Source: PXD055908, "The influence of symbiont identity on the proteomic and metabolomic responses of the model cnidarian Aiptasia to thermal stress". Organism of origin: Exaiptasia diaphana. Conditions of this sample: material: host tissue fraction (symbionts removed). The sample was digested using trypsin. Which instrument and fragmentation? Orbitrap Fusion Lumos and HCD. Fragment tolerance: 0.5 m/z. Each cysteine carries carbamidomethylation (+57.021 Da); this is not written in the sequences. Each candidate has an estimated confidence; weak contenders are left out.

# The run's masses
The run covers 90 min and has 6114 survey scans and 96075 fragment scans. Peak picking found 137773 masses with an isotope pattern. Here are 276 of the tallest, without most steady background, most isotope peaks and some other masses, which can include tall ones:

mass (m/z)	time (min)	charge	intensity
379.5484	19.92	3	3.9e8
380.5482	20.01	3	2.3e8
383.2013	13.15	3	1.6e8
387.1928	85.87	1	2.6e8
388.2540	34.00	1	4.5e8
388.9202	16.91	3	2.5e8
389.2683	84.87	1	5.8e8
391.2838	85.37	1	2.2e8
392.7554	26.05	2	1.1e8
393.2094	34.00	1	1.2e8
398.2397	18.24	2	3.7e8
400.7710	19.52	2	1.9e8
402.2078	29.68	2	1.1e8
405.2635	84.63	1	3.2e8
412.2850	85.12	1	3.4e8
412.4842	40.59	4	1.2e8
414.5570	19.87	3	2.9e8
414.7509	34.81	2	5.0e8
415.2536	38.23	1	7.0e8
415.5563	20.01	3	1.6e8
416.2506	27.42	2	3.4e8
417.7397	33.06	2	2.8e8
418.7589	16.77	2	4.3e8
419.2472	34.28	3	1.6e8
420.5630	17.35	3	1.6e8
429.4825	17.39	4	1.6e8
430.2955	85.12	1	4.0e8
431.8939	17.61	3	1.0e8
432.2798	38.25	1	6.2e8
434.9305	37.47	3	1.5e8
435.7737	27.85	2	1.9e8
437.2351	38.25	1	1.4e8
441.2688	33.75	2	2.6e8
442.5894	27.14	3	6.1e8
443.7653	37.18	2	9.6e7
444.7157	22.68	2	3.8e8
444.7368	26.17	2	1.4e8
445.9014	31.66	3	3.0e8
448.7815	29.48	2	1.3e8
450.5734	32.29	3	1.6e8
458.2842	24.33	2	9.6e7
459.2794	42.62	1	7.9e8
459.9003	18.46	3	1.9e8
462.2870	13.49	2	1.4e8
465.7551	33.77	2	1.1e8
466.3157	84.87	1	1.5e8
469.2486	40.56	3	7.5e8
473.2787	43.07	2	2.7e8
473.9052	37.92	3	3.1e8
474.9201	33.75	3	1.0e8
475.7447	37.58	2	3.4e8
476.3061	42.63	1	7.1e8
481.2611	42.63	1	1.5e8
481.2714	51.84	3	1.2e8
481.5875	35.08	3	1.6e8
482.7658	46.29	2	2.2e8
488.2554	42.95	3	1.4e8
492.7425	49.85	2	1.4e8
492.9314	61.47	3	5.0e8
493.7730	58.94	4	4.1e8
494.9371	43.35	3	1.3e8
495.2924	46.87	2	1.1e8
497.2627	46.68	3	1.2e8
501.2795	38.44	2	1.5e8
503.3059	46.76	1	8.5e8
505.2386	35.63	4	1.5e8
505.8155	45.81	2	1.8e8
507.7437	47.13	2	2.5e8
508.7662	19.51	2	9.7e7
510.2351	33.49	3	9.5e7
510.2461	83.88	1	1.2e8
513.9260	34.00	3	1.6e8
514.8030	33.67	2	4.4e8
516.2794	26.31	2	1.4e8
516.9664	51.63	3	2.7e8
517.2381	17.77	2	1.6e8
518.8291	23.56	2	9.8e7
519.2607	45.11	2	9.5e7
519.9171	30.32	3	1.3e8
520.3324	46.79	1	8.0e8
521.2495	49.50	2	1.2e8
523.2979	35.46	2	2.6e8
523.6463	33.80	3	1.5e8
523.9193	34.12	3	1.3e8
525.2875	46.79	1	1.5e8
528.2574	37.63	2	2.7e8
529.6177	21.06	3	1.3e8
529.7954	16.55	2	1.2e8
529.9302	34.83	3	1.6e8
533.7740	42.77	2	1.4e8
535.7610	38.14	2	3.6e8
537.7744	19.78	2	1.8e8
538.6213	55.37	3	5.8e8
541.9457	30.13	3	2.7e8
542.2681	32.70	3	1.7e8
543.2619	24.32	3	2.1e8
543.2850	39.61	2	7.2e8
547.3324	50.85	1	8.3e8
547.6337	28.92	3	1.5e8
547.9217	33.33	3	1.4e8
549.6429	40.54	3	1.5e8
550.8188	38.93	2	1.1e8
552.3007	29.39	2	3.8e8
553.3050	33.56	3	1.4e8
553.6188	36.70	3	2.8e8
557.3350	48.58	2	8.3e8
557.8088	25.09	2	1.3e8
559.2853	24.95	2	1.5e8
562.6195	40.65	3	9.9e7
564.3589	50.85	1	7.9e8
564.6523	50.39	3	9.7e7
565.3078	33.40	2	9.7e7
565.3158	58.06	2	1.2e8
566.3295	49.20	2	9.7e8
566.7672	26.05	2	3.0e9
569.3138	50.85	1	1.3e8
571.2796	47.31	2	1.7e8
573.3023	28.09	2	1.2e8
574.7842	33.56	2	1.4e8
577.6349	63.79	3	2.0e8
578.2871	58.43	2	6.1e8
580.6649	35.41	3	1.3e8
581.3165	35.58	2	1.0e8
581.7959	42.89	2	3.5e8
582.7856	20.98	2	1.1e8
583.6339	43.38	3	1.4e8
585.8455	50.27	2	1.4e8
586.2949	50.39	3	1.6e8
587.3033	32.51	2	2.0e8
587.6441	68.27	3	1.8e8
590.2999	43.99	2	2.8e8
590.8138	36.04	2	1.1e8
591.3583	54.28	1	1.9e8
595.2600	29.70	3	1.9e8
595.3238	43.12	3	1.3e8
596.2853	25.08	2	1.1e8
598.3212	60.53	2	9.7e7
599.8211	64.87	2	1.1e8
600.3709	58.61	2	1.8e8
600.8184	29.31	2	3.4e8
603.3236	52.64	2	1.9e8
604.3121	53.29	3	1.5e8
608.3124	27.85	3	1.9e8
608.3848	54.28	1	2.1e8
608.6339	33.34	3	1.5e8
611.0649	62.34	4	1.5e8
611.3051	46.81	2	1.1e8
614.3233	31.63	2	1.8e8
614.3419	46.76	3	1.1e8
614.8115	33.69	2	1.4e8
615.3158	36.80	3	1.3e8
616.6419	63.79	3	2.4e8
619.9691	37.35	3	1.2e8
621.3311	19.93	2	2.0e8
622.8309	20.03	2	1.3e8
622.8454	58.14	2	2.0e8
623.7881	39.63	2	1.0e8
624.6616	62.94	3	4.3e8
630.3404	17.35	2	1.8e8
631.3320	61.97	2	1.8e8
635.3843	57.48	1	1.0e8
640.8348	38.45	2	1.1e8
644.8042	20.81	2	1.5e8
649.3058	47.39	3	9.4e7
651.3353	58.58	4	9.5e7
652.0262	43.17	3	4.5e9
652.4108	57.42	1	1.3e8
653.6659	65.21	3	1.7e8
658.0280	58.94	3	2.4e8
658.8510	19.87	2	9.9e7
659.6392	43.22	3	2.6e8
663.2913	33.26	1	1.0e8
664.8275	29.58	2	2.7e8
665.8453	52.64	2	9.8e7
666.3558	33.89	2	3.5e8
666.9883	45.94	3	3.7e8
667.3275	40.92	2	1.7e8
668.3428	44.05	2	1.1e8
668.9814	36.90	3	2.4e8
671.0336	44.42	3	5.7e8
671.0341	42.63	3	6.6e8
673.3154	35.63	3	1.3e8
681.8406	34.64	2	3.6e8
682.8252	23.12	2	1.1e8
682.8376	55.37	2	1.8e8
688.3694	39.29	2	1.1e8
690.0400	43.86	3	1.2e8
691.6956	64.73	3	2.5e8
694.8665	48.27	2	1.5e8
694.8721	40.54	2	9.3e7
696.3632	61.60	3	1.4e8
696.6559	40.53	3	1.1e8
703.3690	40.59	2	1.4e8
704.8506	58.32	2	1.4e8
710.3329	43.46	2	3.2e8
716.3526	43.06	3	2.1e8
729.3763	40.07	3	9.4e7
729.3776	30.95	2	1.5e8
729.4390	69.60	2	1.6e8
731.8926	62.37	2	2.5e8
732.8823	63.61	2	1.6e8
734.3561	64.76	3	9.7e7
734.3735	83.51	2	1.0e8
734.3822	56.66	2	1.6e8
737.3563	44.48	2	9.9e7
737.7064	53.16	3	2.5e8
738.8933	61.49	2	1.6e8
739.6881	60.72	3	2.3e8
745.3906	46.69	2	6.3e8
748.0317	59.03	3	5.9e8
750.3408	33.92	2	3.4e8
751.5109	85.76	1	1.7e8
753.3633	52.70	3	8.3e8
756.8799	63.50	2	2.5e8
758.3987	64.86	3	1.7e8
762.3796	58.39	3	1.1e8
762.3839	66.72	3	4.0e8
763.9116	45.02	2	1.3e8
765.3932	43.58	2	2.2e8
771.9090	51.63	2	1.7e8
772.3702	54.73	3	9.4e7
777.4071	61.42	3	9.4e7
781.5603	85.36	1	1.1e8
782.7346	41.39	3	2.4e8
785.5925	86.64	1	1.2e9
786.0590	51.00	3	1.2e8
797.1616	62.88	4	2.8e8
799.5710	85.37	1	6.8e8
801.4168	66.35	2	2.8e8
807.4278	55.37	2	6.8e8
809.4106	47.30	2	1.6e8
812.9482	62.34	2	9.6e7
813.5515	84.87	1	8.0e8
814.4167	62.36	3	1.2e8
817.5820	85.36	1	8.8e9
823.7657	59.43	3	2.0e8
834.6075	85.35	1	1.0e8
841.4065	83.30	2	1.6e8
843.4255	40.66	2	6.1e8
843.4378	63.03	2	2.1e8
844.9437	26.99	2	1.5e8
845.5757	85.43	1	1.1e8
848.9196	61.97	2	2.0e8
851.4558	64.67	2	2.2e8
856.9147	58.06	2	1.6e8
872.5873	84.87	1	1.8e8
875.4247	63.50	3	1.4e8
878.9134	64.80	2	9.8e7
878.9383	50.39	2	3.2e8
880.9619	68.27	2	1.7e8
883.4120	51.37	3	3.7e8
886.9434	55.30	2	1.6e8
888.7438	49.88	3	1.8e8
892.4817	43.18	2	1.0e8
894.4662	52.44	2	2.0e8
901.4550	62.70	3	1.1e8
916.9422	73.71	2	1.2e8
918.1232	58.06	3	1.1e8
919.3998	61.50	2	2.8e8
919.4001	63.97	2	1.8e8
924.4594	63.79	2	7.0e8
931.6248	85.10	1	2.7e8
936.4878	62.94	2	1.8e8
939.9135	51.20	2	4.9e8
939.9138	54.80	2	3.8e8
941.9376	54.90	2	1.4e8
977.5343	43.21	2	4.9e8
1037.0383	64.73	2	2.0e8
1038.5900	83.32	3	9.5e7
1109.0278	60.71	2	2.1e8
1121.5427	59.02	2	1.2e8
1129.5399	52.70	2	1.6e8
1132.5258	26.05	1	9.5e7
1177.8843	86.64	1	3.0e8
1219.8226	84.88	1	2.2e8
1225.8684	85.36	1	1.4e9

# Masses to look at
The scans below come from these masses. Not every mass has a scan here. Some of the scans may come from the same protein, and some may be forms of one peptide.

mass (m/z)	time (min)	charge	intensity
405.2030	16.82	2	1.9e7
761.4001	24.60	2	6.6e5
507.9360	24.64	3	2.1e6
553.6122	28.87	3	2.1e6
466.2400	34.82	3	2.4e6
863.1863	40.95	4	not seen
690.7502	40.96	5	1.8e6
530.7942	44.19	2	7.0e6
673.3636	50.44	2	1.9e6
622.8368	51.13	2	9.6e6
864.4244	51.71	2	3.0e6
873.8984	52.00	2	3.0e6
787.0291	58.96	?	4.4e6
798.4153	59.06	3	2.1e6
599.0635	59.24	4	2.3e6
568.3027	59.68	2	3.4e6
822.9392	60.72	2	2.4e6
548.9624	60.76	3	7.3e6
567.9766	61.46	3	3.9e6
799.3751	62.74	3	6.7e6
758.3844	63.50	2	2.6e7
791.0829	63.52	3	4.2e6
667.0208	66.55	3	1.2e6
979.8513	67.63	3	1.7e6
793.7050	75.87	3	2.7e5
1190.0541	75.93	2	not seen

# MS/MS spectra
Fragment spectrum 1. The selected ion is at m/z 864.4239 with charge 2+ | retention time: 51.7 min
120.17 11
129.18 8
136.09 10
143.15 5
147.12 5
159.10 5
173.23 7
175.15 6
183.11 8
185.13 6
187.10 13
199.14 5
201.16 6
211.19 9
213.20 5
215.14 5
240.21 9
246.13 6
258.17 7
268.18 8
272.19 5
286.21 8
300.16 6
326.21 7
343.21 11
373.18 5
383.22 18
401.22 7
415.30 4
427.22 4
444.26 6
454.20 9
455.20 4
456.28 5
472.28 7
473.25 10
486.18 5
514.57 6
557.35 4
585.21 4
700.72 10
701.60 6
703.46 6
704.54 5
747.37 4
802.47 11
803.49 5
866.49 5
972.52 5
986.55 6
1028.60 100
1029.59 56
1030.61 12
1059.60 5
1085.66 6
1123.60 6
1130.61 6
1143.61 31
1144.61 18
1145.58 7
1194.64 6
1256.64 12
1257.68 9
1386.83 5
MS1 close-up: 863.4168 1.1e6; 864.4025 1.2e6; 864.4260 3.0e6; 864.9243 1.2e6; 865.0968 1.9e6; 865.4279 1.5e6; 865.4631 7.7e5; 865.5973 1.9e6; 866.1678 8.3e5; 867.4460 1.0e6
Fragment assignments: 1028.60 is y(9), 1029.59 is y(9) 13C, 1143.61 is y(10), 383.22 is b(4)-H2O, 1144.61 is y(10) 13C, 187.10 is b(2), 1256.64 is y(11), 802.47 is y(7), 454.20 is b(5)-H2O, 1257.68 is y(11) 13C, 268.18 is b(3)-H2O, 286.21 is b(3), 472.28 is b(5), 258.17 is a(3), 401.22 is b(4), 703.46 is y(6), 175.15 is y(1), 444.26 is a(5), 246.13 is y(2), 373.18 is a(4), 803.49 is y(7) 13C, 159.10 is a(2), 557.35 is a(6), 585.21 is b(6)
Peptide matches: {"EGVDALDPEVNETLAR": 0.99}
From: Calponin-homology (CH) domain-containing protein (A0A913XYH0)

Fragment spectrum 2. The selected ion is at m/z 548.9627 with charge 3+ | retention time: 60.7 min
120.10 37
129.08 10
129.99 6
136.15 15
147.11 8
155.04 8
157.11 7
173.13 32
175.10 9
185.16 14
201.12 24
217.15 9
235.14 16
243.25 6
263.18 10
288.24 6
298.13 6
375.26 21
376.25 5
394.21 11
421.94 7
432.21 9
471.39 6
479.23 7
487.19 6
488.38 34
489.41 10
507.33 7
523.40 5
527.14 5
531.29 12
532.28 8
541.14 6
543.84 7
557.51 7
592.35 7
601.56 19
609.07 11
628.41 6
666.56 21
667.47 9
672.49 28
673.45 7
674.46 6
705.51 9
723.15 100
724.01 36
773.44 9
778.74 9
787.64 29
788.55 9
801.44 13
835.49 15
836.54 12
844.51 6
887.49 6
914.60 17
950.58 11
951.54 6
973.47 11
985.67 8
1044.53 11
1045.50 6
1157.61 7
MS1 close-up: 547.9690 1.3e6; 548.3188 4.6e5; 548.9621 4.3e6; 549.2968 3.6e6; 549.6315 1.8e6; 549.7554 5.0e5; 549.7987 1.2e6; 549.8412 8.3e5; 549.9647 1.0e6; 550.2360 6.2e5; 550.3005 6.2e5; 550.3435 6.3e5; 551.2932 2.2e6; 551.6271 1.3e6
Fragment assignments: 723.15 is y(12)++, 488.38 is y(4), 173.13 is a(2), 787.64 is y(13)++ or y(7), 672.49 is y(6), 201.12 is b(2), 666.56 is y(11)++, 375.26 is y(3), 601.56 is y(5), 531.29 is y(9)++, 609.07 is y(10)++, 394.21 is y(7)++, 1044.53 is b(9), 973.47 is b(8), 489.41 is y(4) 13C, 175.10 is y(1), 157.11 is y(1)-H2O, 1157.61 is b(10), 673.45 is y(6) 13C, 1045.50 is b(9) 13C, 288.24 is y(2), 471.39 is y(4)-NH3, 487.19 is b(8)++, 376.25 is y(3) 13C
Peptide matches: {"AELDRLCDALISIR": 0.99}
From: glycine dehydrogenase (aminomethyl-transferring) (A0A913YKH8)

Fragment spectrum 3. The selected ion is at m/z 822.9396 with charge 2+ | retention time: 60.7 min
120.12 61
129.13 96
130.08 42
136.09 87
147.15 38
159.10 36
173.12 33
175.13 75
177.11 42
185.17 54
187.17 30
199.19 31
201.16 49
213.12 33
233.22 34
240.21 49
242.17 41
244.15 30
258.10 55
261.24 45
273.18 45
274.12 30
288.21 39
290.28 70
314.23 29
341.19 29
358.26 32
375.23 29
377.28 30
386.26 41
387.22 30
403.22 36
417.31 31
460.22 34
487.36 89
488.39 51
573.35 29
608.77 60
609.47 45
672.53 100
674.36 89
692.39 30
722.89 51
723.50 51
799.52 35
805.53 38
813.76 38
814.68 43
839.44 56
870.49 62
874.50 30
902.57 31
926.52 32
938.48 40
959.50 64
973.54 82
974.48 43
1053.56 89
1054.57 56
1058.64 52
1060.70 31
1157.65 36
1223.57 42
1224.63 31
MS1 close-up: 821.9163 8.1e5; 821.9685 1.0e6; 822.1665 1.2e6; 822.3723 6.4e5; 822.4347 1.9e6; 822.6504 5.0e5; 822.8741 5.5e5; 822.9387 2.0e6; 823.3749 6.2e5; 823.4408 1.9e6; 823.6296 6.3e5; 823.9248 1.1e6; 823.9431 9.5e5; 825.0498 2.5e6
The same neutral mass as scan 2, in a different charge state and at about the same time. Recurring here: that scan's b(2), b(8), b(10), y(1), y(2), y(3), y(4) and y(6).
Fragment assignments: 672.53 is y(6), 973.54 is b(8), 175.13 is y(1), 488.39 is y(4), 201.16 is b(2), 974.48 is b(8) 13C, 288.21 is y(2), 813.76 is precursor-H2O++, 1157.65 is b(10), 173.12 is a(2), 1060.70 is y(9), 314.23 is b(3), 375.23 is y(3)
Peptide matches: {"AELDRLCDALISIR": 0.99}
From: glycine dehydrogenase (aminomethyl-transferring) (A0A913YKH8)

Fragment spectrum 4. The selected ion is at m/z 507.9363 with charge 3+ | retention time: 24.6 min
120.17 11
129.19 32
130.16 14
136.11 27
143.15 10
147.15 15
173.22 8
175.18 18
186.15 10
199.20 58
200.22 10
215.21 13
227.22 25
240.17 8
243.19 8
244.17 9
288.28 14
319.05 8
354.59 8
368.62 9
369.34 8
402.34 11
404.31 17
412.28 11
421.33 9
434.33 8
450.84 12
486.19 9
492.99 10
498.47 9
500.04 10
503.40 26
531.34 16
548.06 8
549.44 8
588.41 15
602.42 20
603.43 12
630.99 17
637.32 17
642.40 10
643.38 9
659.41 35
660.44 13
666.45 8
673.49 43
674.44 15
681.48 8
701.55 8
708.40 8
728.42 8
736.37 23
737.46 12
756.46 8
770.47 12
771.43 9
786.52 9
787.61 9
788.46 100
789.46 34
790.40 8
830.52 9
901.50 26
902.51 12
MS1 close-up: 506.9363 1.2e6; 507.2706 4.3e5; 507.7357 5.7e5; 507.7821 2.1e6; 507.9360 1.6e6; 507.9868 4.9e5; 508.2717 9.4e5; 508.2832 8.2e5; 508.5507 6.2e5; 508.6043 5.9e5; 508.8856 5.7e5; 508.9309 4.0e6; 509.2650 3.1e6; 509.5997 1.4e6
Fragment assignments: 673.49 is y(6), 503.40 is y(4), 736.37 is b(6), 602.42 is y(5), 175.18 is y(1), 637.32 is b(5), 404.31 is y(3), 737.46 is b(6) 13C, 412.28 is b(3), 786.52 is y(7), 319.05 is b(5)++, 434.33 is y(8)-H2O++, 708.40 is a(6)
Peptide matches: {"NCHPQVIAVVQTR": 0.99}
From: glycine dehydrogenase (aminomethyl-transferring) (A0A913YKH8)

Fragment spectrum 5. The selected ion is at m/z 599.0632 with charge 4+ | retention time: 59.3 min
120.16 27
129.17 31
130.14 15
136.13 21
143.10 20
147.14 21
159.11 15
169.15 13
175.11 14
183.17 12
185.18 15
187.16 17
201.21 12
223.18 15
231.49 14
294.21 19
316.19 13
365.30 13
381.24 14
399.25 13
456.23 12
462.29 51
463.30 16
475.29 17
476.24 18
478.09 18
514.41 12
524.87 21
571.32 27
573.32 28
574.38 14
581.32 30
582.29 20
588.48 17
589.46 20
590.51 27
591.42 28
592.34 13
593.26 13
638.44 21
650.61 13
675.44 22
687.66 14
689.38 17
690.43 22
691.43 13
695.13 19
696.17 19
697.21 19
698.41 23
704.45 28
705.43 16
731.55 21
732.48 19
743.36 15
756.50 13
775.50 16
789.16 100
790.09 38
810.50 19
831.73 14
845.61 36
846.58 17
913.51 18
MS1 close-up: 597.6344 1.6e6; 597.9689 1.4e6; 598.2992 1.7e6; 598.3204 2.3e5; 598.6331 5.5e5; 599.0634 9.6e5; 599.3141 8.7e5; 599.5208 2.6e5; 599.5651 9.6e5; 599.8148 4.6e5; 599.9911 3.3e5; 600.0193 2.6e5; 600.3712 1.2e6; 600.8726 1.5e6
Fragment assignments: 789.16 is b(14)++, 462.29 is y(4), 845.61 is b(15)++, 129.17 is y(1)-H2O, 704.45 is y(6), 573.32 is y(5)-H2O, 591.42 is y(5), 120.16 is immonium F, 675.44 is b(12)++, 147.14 is y(1), 294.21 is y(2), 913.51 is y(8)-H2O, 187.16 is b(2), 705.43 is y(6) 13C, 463.30 is y(4) 13C, 159.11 is a(2), 381.24 is b(4)-H2O, 574.38 is y(5)-H2O 13C, 399.25 is b(4), 169.15 is b(2)-H2O, 756.50 is b(7), 365.30 is y(3), 592.34 is y(5) 13C
Peptide matches: {"VSDPNKDIVEHDLNILEPAFK": 0.99}
From: Calponin-homology (CH) domain-containing protein (A0A913XYH0)

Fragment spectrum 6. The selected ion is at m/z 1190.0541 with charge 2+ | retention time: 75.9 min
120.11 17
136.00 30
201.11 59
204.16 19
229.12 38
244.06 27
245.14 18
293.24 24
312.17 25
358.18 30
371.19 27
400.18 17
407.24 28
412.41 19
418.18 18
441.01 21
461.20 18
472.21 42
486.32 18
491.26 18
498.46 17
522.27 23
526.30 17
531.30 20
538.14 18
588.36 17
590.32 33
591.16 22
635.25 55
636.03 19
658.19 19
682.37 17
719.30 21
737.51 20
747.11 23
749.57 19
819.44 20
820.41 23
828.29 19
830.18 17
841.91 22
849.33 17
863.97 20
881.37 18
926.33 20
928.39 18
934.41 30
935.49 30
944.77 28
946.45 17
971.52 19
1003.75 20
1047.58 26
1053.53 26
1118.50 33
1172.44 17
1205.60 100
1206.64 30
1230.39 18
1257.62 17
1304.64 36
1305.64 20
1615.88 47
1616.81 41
Fragment assignments: 1205.60 is y(11), 201.11 is a(2), 635.25 is b(5), 1615.88 is y(15), 472.21 is b(4), 1616.81 is y(15) 13C, 229.12 is b(2), 1304.64 is y(12), 1118.50 is y(10), 358.18 is b(3), 934.41 is y(8), 1206.64 is y(11) 13C, 136.00 is immonium Y, 1047.58 is y(9), 1305.64 is y(12) 13C, 819.44 is y(7), 588.36 is y(5)
Peptide matches: {"DIENYEPDVVSALDCANDVLK": 0.99}
From: Calponin-homology (CH) domain-containing protein (A0A913XYH0)

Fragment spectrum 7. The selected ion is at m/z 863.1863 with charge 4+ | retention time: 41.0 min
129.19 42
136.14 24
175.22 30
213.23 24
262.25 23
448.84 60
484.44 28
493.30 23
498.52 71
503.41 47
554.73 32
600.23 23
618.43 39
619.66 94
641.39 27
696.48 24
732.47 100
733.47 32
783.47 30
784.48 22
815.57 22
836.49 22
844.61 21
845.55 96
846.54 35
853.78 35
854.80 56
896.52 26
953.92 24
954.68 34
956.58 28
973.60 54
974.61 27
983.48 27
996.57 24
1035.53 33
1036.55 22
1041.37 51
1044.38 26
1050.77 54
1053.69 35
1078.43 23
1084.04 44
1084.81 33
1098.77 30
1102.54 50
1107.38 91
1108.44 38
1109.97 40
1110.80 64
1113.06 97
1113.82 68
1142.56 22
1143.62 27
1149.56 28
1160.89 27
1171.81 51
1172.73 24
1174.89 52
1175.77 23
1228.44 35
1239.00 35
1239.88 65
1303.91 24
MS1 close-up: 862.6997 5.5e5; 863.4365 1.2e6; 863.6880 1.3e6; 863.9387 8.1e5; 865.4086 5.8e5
Fragment assignments: 732.47 is y(6), 1113.06 is y(29)+++, 845.55 is y(7), 619.66 is b(11)++, 1107.38 is y(19)++, 498.52 is b(9)++, 448.84 is b(8)++, 973.60 is y(8), 1050.77 is y(18)++, 1174.89 is b(21)++, 1171.81 is y(20)++, 1102.54 is y(9), 503.41 is y(4), 1084.04 is y(28)+++, 1109.97 is b(20)++, 618.43 is y(5), 1228.44 is y(21)++, 846.54 is y(7) 13C, 733.47 is y(6) 13C, 783.47 is b(21)+++, 175.22 is y(1), 956.58 is y(8)-NH3, 983.48 is b(26)+++, 974.61 is y(8) 13C, 1044.38 is b(19)-H2O++, 896.52 is b(8), 953.92 is b(17)++, 262.25 is y(2)
Peptide matches: {"ISETGRHDVLEITTRPTPTNEEQLNDQISR": 0.99}
From: Calponin-homology (CH) domain-containing protein (A0A913XYH0)

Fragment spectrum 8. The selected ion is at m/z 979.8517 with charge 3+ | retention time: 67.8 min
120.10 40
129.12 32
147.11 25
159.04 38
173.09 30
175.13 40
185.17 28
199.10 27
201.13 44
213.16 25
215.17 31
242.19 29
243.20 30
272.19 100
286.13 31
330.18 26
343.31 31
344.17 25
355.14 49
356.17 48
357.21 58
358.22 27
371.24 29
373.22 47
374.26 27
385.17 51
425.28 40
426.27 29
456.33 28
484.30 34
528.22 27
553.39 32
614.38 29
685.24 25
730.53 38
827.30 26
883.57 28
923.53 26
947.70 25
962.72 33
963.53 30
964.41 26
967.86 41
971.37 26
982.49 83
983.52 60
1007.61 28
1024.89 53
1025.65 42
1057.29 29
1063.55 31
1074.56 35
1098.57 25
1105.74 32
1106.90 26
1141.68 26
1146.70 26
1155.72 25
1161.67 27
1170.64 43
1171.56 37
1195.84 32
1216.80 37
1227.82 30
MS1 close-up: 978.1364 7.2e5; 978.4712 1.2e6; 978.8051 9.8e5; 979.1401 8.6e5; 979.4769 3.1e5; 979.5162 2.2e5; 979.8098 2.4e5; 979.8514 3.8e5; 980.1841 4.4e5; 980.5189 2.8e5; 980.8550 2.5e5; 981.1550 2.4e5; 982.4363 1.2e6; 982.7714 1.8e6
Fragment assignments: nothing assigned
Peptide matches: no reliable match

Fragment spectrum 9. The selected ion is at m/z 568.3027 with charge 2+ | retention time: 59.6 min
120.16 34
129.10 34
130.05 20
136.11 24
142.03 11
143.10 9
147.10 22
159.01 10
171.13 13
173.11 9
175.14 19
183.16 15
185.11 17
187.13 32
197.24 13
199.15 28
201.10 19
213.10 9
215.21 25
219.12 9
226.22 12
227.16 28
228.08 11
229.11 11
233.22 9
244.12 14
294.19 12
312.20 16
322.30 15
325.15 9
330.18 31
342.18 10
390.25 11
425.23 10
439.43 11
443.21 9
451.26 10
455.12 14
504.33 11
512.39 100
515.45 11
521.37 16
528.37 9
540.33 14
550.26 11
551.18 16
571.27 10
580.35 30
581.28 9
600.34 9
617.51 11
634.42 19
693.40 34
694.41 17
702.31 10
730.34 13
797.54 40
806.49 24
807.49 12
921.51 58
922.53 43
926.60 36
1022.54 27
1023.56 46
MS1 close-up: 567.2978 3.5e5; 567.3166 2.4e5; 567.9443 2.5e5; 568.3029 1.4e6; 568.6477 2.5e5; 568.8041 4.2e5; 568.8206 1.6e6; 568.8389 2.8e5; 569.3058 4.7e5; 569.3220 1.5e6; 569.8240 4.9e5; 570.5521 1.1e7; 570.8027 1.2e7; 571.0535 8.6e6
Fragment assignments: 921.51 is y(7), 922.53 is y(7) 13C, 120.16 is immonium F, 693.40 is y(5), 187.13 is a(2), 330.18 is b(3), 580.35 is y(4), 1022.54 is y(8), 215.21 is b(2), 806.49 is y(6), 175.14 is y(1), 694.41 is y(5) 13C, 312.20 is b(3)-H2O, 322.30 is y(2), 197.24 is b(2)-H2O, 807.49 is y(6) 13C, 425.23 is b(4)-H2O, 451.26 is y(3), 443.21 is b(4), 581.28 is y(4) 13C, 528.37 is a(5)
Peptide matches: {"LTDLLEEFR": 0.99}
From: Calponin-homology (CH) domain-containing protein (A0A913XYH0)

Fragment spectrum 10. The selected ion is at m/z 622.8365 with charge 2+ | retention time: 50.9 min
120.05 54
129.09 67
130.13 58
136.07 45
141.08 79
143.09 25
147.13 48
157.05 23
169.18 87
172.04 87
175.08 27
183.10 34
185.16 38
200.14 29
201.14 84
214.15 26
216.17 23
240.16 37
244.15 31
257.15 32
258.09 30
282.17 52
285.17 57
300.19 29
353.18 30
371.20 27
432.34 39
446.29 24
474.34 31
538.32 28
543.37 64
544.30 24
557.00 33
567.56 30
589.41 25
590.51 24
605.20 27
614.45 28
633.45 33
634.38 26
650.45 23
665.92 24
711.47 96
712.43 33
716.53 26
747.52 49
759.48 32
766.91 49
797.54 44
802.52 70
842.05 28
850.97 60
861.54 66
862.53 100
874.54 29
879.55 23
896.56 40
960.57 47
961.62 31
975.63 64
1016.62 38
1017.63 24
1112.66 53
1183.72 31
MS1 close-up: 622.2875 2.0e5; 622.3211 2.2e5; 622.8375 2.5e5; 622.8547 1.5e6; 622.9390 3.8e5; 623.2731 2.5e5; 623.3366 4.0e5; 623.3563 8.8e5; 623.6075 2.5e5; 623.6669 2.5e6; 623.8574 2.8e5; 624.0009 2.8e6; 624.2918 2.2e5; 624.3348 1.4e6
Fragment assignments: 711.47 is y(6), 201.14 is a(2), 129.09 is y(1)-H2O, 543.37 is y(4), 282.17 is b(3)-H2O, 147.13 is y(1), 136.07 is immonium Y, 1016.62 is y(9), 712.43 is y(6) 13C, 353.18 is b(4)-H2O, 300.19 is b(3), 874.54 is y(7), 371.20 is b(4), 1017.63 is y(9) 13C, 446.29 is y(3), 544.30 is y(4) 13C
Peptide matches: {"EVAAYPAPWLK": 0.99}
From: glycine dehydrogenase (aminomethyl-transferring) (A0A913YKH8)

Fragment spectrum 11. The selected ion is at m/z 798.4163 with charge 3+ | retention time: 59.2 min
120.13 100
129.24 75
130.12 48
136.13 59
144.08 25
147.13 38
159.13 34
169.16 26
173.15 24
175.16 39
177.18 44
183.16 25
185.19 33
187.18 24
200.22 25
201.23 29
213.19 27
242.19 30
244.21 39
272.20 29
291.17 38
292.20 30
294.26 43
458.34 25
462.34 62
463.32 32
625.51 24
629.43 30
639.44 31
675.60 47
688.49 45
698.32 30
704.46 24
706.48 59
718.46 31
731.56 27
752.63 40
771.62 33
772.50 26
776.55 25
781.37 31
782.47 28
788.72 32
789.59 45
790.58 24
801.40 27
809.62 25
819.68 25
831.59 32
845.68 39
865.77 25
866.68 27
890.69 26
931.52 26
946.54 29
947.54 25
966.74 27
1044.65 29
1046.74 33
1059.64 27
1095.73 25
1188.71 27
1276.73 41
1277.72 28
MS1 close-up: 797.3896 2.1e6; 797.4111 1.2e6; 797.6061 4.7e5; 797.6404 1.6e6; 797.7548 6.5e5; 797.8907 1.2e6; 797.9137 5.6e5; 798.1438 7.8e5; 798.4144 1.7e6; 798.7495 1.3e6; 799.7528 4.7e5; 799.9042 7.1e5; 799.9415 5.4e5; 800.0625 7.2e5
Same neutral mass as scan 5, in a different charge state and at about the same time. Recurring here: that scan's b(2), b(12)++, b(14)++, b(15)++, y(1), y(2), y(4) and y(6).
Fragment assignments: 120.13 is immonium F, 129.24 is y(1)-H2O, 462.34 is y(4), 675.60 is b(12)++, 294.26 is y(2), 845.68 is b(15)++, 147.13 is y(1), 159.13 is a(2), 1046.74 is y(18)++, 788.72 is b(14)++, 698.32 is y(18)+++, 1044.65 is y(9), 966.74 is b(17)++, 169.16 is b(2)-H2O, 931.52 is y(8), 200.22 is b(4)++, 183.16 is y(3)++, 819.68 is y(14)++, 704.46 is y(6), 187.18 is b(2)
Peptide matches: {"VSDPNKDIVEHDLNILEPAFK": 0.99}
From: Calponin-homology (CH) domain-containing protein (A0A913XYH0)

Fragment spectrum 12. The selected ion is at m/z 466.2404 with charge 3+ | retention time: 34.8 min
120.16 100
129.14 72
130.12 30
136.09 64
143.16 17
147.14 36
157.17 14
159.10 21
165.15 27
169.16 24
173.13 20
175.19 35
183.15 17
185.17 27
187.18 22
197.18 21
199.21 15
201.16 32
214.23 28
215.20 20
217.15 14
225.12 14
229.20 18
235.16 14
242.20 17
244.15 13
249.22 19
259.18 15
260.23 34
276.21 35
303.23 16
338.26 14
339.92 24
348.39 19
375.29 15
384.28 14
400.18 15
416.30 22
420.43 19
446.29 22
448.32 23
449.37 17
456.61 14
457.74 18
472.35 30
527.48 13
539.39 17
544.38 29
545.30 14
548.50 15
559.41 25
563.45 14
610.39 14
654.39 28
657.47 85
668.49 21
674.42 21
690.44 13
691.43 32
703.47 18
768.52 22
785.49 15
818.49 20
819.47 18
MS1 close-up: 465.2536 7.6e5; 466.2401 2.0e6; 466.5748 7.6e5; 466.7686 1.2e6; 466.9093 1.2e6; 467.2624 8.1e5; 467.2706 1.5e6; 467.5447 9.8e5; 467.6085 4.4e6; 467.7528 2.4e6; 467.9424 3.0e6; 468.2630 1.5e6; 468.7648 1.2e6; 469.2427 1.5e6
Fragment assignments: 129.14 is y(1)-H2O, 147.14 is y(1), 260.23 is y(2), 559.41 is y(5), 446.29 is y(4), 187.18 is a(2), 197.18 is b(2)-H2O, 674.42 is y(6), 375.29 is y(3), 548.50 is y(10)++, 610.39 is b(6)
Peptide matches: {"VDSHGNIDLADLK": 0.98}
From: glycine dehydrogenase (aminomethyl-transferring) (A0A913YKH8)

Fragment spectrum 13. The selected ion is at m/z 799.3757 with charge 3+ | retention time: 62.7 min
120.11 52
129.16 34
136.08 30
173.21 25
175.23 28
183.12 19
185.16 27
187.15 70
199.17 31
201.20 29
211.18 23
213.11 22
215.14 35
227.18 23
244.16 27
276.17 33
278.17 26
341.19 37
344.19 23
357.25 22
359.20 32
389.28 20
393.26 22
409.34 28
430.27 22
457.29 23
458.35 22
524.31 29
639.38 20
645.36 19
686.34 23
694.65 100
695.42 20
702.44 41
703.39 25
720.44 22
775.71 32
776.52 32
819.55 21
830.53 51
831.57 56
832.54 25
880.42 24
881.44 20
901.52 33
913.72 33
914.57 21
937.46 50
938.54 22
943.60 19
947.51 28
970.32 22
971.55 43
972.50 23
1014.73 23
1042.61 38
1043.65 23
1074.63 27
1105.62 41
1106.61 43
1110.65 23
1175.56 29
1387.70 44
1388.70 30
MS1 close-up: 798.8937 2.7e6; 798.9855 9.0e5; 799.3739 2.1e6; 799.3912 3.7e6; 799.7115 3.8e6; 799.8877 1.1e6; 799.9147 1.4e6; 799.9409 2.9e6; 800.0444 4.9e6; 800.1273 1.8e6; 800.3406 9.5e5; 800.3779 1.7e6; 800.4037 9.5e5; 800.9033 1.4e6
Fragment assignments: 694.65 is y(12)++, 187.15 is a(2), 120.11 is immonium F, 937.46 is y(8), 1387.70 is y(12), 1106.61 is b(10), 341.19 is b(4)-H2O, 215.14 is b(2), 913.72 is y(15)++, 359.20 is b(4), 775.71 is y(13)++, 1388.70 is y(12) 13C, 136.08 is immonium Y, 524.31 is y(4), 1175.56 is y(10), 409.34 is y(3), 175.23 is y(1), 1074.63 is y(9), 244.16 is y(2)-H2O, 880.42 is y(7), 938.54 is y(8) 13C, 430.27 is a(5), 970.32 is y(16)++, 639.38 is y(5)
Peptide matches: {"DVSGVLFQYPDTHGQIDDFSR": 0.99}
From: glycine dehydrogenase (aminomethyl-transferring) (A0A913YKH8)

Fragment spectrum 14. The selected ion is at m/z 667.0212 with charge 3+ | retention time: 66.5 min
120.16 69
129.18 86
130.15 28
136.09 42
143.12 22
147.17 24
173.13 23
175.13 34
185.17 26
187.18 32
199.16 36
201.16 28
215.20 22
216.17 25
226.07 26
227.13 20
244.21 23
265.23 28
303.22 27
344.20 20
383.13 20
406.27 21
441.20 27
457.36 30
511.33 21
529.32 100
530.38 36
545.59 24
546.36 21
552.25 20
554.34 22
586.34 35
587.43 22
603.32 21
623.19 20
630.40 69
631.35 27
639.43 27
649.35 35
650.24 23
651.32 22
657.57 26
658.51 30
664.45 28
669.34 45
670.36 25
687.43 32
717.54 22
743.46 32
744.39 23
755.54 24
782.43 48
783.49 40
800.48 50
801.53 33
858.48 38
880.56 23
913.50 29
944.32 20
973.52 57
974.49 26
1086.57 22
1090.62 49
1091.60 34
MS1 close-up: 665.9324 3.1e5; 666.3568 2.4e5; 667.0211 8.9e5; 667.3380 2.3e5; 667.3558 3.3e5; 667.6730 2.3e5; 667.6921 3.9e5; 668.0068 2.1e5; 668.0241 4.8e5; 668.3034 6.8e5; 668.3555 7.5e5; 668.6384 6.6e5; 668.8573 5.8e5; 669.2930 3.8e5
Fragment assignments: 529.32 is y(4), 630.40 is y(5), 973.52 is y(8), 800.48 is b(7), 782.43 is b(7)-H2O, 669.34 is b(6)-H2O, 136.09 is immonium Y, 858.48 is y(7), 530.38 is y(4) 13C, 586.34 is b(5), 175.13 is y(1), 801.53 is b(7) 13C, 743.46 is y(6), 687.43 is b(6), 457.36 is b(8)++, 265.23 is y(4)++, 303.22 is y(2), 631.35 is y(5) 13C, 974.49 is y(8) 13C, 670.36 is b(6)-H2O 13C, 1086.57 is y(9), 511.33 is y(4)-H2O, 344.20 is b(6)++
Peptide matches: {"AHTYITILLDDLTPEQR": 0.99}
From: Calponin-homology (CH) domain-containing protein (A0A913XYH0)

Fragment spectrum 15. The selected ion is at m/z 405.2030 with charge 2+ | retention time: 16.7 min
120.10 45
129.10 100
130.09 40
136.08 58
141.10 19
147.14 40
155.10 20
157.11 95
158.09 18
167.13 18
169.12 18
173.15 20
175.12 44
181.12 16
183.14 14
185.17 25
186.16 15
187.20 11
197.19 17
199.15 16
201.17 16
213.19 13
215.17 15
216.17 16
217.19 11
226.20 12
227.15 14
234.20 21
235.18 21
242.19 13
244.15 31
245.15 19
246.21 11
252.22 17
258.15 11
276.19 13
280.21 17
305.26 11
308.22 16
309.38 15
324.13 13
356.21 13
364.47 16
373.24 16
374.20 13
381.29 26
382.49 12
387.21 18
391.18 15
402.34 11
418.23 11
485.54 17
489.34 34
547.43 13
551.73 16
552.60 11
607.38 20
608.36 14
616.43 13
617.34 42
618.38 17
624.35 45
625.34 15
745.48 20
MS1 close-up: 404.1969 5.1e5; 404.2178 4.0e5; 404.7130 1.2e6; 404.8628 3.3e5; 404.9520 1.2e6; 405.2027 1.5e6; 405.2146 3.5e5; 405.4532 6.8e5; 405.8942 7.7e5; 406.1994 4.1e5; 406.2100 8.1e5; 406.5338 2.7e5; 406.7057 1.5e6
Fragment assignments: nothing assigned
Peptide matches: not identified

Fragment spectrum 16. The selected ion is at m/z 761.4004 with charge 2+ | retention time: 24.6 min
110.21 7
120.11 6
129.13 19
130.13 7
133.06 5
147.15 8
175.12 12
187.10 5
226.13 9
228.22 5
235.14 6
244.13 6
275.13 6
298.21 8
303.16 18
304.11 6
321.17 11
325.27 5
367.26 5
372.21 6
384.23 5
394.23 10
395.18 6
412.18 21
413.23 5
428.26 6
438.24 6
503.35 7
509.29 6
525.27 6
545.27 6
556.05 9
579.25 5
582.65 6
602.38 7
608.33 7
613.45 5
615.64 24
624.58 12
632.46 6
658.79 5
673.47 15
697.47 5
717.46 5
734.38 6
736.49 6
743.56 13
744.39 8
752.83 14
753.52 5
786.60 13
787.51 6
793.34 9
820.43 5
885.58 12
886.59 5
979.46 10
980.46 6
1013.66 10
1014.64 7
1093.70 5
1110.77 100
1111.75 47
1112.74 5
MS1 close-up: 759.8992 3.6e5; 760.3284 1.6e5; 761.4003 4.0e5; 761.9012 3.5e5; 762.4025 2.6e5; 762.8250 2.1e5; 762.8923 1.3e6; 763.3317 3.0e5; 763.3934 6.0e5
The same neutral mass as scan 4, at another charge and at about the same time. The peaks in common include scan 4's b(3), b(6), y(1), y(4), y(5), y(6) and y(7).
Fragment assignments: 1110.77 is y(10), 1111.75 is y(10) 13C, 412.18 is b(3), 673.47 is y(6), 786.60 is y(7), 624.58 is y(11)++, 885.58 is y(8), 175.12 is y(1), 394.23 is b(3)-H2O, 1013.66 is y(9), 556.05 is y(10)++, 503.35 is y(4), 110.21 is immonium H, 1014.64 is y(9) 13C, 602.38 is y(5), 275.13 is b(2), 736.49 is b(6), 787.51 is y(7) 13C, 509.29 is b(4), 886.59 is y(8) 13C, 413.23 is b(3) 13C, 384.23 is a(3), 1093.70 is y(10)-NH3
Peptide matches: {"NCHPQVIAVVQTR": 0.99}
From: glycine dehydrogenase (aminomethyl-transferring) (A0A913YKH8)

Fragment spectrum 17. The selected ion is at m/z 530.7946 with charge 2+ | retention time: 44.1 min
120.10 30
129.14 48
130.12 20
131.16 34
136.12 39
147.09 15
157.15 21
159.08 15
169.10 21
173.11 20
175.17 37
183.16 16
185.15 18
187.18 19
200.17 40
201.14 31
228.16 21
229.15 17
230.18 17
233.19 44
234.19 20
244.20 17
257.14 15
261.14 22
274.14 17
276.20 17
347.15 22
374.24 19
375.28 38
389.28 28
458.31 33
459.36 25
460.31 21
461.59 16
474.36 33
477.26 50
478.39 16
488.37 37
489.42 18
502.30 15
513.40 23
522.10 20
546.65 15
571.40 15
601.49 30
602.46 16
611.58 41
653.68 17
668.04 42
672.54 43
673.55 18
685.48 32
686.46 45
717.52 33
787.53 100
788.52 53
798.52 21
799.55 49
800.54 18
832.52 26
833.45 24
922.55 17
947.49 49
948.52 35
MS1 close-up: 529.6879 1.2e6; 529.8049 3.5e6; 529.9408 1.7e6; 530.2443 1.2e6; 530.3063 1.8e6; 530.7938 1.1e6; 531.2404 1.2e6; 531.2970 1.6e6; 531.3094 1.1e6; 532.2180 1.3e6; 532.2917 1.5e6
Relative to scan 3, the neutral mass is about 584.29 Da lighter. Recurring here: that scan's y(1), y(3), y(4) and y(6). Shifted by that mass: that scan's b(8) to 389.28 (b(3) here).
Fragment assignments: 787.53 is y(7), 788.52 is y(7) 13C, 947.49 is y(8), 686.46 is b(6), 672.54 is y(6), 375.28 is y(3), 175.17 is y(1), 488.37 is y(4), 948.52 is y(8) 13C, 474.36 is y(8)++, 601.49 is y(5), 389.28 is b(3), 157.15 is y(1)-H2O, 522.10 is precursor-H2O++, 673.55 is y(6) 13C, 274.14 is b(2)
Peptide matches: {"LCDALISIR": 0.99}
From: glycine dehydrogenase (aminomethyl-transferring) (A0A913YKH8)

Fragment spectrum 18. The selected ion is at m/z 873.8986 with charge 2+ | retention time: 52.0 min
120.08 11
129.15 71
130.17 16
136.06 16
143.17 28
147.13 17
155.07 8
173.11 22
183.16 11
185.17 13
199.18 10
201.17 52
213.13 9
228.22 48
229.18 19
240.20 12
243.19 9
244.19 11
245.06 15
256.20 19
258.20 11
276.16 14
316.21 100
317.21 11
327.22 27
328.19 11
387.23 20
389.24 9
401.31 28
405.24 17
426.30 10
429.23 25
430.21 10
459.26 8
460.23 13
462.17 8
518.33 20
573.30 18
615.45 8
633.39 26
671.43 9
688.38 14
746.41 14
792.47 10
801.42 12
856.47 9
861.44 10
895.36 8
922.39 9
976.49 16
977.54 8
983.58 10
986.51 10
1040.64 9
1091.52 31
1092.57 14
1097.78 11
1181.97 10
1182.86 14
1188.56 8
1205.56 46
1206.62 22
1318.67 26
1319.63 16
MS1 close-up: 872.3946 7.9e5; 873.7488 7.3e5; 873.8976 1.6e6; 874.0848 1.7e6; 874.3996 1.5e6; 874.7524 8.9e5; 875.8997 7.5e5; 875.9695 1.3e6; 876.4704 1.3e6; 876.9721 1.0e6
Fragment assignments: 316.21 is b(3), 129.15 is y(1)-H2O, 201.17 is b(2), 1205.56 is y(10), 1091.52 is y(9), 401.31 is a(4), 633.39 is y(5), 1318.67 is y(11), 429.23 is b(4), 1206.62 is y(10) 13C, 173.11 is a(2), 518.33 is y(4), 387.23 is y(3)-H2O, 405.24 is y(3), 147.13 is y(1), 976.49 is y(8), 1319.63 is y(11) 13C, 746.41 is y(6), 1092.57 is y(9) 13C, 276.16 is y(2), 183.16 is b(2)-H2O, 258.20 is y(2)-H2O, 861.44 is y(7), 430.21 is b(4) 13C, 1188.56 is y(10)-NH3, 977.54 is y(8) 13C
Peptide matches: {"AEDILNDDDIDIEEK": 0.99}
From: Calponin-homology (CH) domain-containing protein (A0A913XYH0)

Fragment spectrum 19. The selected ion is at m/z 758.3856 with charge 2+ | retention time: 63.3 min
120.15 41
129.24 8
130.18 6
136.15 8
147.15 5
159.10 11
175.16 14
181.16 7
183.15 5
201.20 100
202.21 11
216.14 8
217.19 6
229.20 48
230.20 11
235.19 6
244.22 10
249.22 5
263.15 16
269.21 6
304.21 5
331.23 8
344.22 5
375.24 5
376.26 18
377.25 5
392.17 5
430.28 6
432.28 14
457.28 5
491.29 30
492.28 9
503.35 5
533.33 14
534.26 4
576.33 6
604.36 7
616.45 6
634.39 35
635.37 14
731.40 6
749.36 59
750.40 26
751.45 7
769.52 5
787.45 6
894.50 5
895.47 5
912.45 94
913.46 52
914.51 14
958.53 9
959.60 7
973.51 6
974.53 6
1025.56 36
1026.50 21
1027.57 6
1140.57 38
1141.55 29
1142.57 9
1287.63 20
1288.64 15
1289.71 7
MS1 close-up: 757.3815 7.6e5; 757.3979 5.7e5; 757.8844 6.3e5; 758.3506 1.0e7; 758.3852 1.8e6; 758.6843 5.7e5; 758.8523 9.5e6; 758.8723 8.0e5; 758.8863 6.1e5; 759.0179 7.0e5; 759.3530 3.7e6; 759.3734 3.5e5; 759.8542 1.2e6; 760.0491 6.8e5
Fragment assignments: 749.36 is precursor-H2O++, 958.53 is y(8), 129.24 is y(1)-H2O, 331.23 is b(3), 216.14 is b(2), 959.60 is y(8) 13C, 787.45 is b(7), 616.45 is y(5), 503.35 is y(4), 147.15 is y(1)
Peptide matches: {"SQDNLNDLLDQLK": 0.90}
From: Calponin-homology (CH) domain-containing protein (A0A913XYH0)

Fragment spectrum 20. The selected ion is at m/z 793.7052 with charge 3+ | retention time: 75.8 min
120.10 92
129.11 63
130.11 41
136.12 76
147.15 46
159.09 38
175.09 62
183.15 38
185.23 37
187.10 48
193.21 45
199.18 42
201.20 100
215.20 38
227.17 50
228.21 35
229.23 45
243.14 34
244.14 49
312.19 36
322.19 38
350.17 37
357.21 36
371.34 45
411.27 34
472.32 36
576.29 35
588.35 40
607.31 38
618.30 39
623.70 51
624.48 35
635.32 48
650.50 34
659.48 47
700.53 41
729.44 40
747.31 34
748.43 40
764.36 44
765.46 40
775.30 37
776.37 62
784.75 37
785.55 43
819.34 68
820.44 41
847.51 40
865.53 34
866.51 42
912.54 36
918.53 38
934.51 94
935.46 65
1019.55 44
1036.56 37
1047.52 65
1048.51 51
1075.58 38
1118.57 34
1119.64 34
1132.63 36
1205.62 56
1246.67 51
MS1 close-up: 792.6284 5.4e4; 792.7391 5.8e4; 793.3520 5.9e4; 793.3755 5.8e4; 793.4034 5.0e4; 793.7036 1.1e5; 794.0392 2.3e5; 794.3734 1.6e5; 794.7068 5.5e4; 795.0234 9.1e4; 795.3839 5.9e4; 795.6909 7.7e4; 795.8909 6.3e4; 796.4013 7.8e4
The same neutral mass as scan 6, in a different charge state and at about the same time. Recurring here: that scan's b(4), b(5), y(5), y(7), y(8), y(9), y(10) and y(11).
Fragment assignments: 201.20 is a(2), 934.51 is y(8), 136.12 is immonium Y, 819.34 is y(7), 1047.52 is y(9), 935.46 is y(8) 13C, 129.11 is y(1)-H2O, 1205.62 is y(11), 1048.51 is y(9) 13C, 635.32 is b(5), 659.48 is y(6), 147.15 is y(1), 229.23 is b(2), 764.36 is b(6), 820.44 is y(7) 13C, 588.35 is y(5), 1075.58 is b(9), 472.32 is b(4), 1132.63 is y(20)++, 1118.57 is y(10)
Peptide matches: {"DIENYEPDVVSALDCANDVLK": 0.99}
From: Calponin-homology (CH) domain-containing protein (A0A913XYH0)

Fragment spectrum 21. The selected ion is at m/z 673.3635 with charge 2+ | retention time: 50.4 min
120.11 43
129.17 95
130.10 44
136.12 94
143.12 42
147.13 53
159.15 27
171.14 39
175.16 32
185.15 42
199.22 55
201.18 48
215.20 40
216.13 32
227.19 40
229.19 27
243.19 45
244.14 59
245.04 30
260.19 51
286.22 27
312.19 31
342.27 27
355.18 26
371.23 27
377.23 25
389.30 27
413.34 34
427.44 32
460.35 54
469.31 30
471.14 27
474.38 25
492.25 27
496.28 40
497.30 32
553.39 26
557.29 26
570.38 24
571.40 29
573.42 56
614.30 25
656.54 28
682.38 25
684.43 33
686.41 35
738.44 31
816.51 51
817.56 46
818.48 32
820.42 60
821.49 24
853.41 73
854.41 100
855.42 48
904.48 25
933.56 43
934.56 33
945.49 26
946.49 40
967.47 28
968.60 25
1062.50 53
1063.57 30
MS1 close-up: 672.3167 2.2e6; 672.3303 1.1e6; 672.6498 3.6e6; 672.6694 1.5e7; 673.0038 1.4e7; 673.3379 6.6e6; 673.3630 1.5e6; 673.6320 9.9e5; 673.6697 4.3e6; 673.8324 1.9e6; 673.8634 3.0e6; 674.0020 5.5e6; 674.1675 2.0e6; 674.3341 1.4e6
Fragment assignments: 854.41 is b(8), 820.42 is y(7), 147.13 is y(1), 1062.50 is y(9), 855.42 is b(8) 13C, 933.56 is y(8), 143.12 is a(2), 171.14 is b(2), 413.34 is b(4), 1063.57 is y(9) 13C, 492.25 is y(4), 377.23 is y(3), 821.49 is y(7) 13C
Peptide matches: {"LGIELSQLDTEK": 0.99}
From: Calponin-homology (CH) domain-containing protein (A0A913XYH0)

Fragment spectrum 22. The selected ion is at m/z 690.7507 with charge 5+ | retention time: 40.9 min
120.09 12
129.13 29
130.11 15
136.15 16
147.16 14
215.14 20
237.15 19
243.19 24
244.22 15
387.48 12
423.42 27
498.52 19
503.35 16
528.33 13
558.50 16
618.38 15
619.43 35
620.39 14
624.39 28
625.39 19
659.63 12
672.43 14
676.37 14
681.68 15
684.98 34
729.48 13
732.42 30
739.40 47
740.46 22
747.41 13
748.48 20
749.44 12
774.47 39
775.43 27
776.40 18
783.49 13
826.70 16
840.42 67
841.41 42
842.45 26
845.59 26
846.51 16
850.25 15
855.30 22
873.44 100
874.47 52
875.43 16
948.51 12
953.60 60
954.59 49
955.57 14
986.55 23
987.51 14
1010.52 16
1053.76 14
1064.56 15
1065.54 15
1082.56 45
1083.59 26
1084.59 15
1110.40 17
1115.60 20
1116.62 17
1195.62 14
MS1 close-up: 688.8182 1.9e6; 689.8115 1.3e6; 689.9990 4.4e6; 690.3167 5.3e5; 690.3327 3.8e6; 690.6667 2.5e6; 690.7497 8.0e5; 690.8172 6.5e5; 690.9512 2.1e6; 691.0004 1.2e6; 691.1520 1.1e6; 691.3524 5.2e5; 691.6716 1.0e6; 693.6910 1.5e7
Same neutral mass as scan 7, at another charge and at about the same time. Recurring here: scan 7's b(9)++, b(11)++, b(20)++, y(4), y(5), y(6) and y(7).
Fragment assignments: 619.43 is b(11)++, 732.42 is y(6), 423.42 is y(7)++, 845.59 is y(7), 855.30 is b(15)++, 498.52 is b(9)++, 1110.40 is b(20)++, 826.70 is b(22)+++, 503.35 is y(4), 846.51 is y(7) 13C, 618.38 is y(5)
Peptide matches: {"ISETGRHDVLEITTRPTPTNEEQLNDQISR": 0.90}
From: Calponin-homology (CH) domain-containing protein (A0A913XYH0)

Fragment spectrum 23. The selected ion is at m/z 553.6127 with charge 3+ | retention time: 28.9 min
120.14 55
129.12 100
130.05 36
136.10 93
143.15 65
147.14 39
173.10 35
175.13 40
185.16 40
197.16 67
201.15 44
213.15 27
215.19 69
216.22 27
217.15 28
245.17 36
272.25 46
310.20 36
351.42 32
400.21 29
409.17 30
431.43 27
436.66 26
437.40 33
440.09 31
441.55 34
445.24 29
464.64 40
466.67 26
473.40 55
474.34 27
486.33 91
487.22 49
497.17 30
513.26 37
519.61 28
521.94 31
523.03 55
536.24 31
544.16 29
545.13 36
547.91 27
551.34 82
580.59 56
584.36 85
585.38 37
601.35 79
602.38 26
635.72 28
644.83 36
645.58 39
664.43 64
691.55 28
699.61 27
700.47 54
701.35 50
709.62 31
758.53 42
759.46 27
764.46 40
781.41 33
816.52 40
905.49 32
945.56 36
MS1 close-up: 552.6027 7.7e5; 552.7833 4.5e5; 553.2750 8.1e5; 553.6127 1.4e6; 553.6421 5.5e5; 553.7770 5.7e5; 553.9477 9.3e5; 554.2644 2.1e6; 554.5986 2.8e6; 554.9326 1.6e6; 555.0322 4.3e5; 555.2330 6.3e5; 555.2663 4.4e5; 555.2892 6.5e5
Fragment assignments: 486.33 is y(4), 215.19 is a(2), 580.59 is y(10)++, 473.40 is y(8)++, 523.03 is y(9)++, 816.52 is y(7), 175.13 is y(1), 945.56 is y(8), 644.83 is y(11)++, 409.17 is y(7)++, 400.21 is y(7)-NH3++ or y(7)-H2O++, 635.72 is b(11)++, 547.91 is precursor-H2O+++
Peptide matches: {"ELQEDVEDSKPTLR": 0.99}
From: Calponin-homology (CH) domain-containing protein (A0A913XYH0)

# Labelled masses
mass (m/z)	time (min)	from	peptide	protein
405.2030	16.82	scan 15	unassigned	-
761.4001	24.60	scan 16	NCHPQVIAVVQTR	glycine dehydrogenase (aminomethyl-transferring) (A0A913YKH8)
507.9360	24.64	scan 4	NCHPQVIAVVQTR	glycine dehydrogenase (aminomethyl-transferring) (A0A913YKH8)
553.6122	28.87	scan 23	ELQEDVEDSKPTLR	Calponin-homology (CH) domain-containing protein (A0A913XYH0)
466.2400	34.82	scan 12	VDSHGNIDLADLK	glycine dehydrogenase (aminomethyl-transferring) (A0A913YKH8)
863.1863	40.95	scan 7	ISETGRHDVLEITTRPTPTNEEQLNDQISR	Calponin-homology (CH) domain-containing protein (A0A913XYH0)
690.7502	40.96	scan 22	ISETGRHDVLEITTRPTPTNEEQLNDQISR	Calponin-homology (CH) domain-containing protein (A0A913XYH0)
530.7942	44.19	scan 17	LCDALISIR	glycine dehydrogenase (aminomethyl-transferring) (A0A913YKH8)
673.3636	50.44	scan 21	LGIELSQLDTEK	Calponin-homology (CH) domain-containing protein (A0A913XYH0)
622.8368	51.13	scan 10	EVAAYPAPWLK	glycine dehydrogenase (aminomethyl-transferring) (A0A913YKH8)
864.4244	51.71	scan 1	EGVDALDPEVNETLAR	Calponin-homology (CH) domain-containing protein (A0A913XYH0)
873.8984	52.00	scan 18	AEDILNDDDIDIEEK	Calponin-homology (CH) domain-containing protein (A0A913XYH0)
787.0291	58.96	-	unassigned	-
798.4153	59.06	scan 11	VSDPNKDIVEHDLNILEPAFK	Calponin-homology (CH) domain-containing protein (A0A913XYH0)
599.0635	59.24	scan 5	VSDPNKDIVEHDLNILEPAFK	Calponin-homology (CH) domain-containing protein (A0A913XYH0)
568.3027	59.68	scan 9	LTDLLEEFR	Calponin-homology (CH) domain-containing protein (A0A913XYH0)
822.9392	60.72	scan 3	AELDRLCDALISIR	glycine dehydrogenase (aminomethyl-transferring) (A0A913YKH8)
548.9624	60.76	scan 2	AELDRLCDALISIR	glycine dehydrogenase (aminomethyl-transferring) (A0A913YKH8)
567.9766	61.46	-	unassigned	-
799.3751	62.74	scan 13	DVSGVLFQYPDTHGQIDDFSR	glycine dehydrogenase (aminomethyl-transferring) (A0A913YKH8)
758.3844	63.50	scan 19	SQDNLNDLLDQLK	Calponin-homology (CH) domain-containing protein (A0A913XYH0)
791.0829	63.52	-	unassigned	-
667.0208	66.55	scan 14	AHTYITILLDDLTPEQR	Calponin-homology (CH) domain-containing protein (A0A913XYH0)
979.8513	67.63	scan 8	unassigned	-
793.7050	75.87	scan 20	DIENYEPDVVSALDCANDVLK	Calponin-homology (CH) domain-containing protein (A0A913XYH0)
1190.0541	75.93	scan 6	DIENYEPDVVSALDCANDVLK	Calponin-homology (CH) domain-containing protein (A0A913XYH0)

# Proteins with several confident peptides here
- Scans 1, 5, 6, 7, 9, 11, 14, 18, 19, 20, 21, 22 and 23: 10 peptides of Calponin-homology (CH) domain-containing protein (A0A913XYH0). These scans cover residues 1265-1273, 1353-1373, 1698-1718, 2013-2029, 2273-2286, 2403-2432, 2542-2554, 2584-2614 and 2642-2653 of its 4075 residues.
- Scans 2, 3, 4, 10, 12, 13, 16 and 17: 6 peptides of glycine dehydrogenase (aminomethyl-transferring) (A0A913YKH8). These scans cover residues 57-69, 96-116, 446-458, 659-672 and 712-722 of its 762 residues.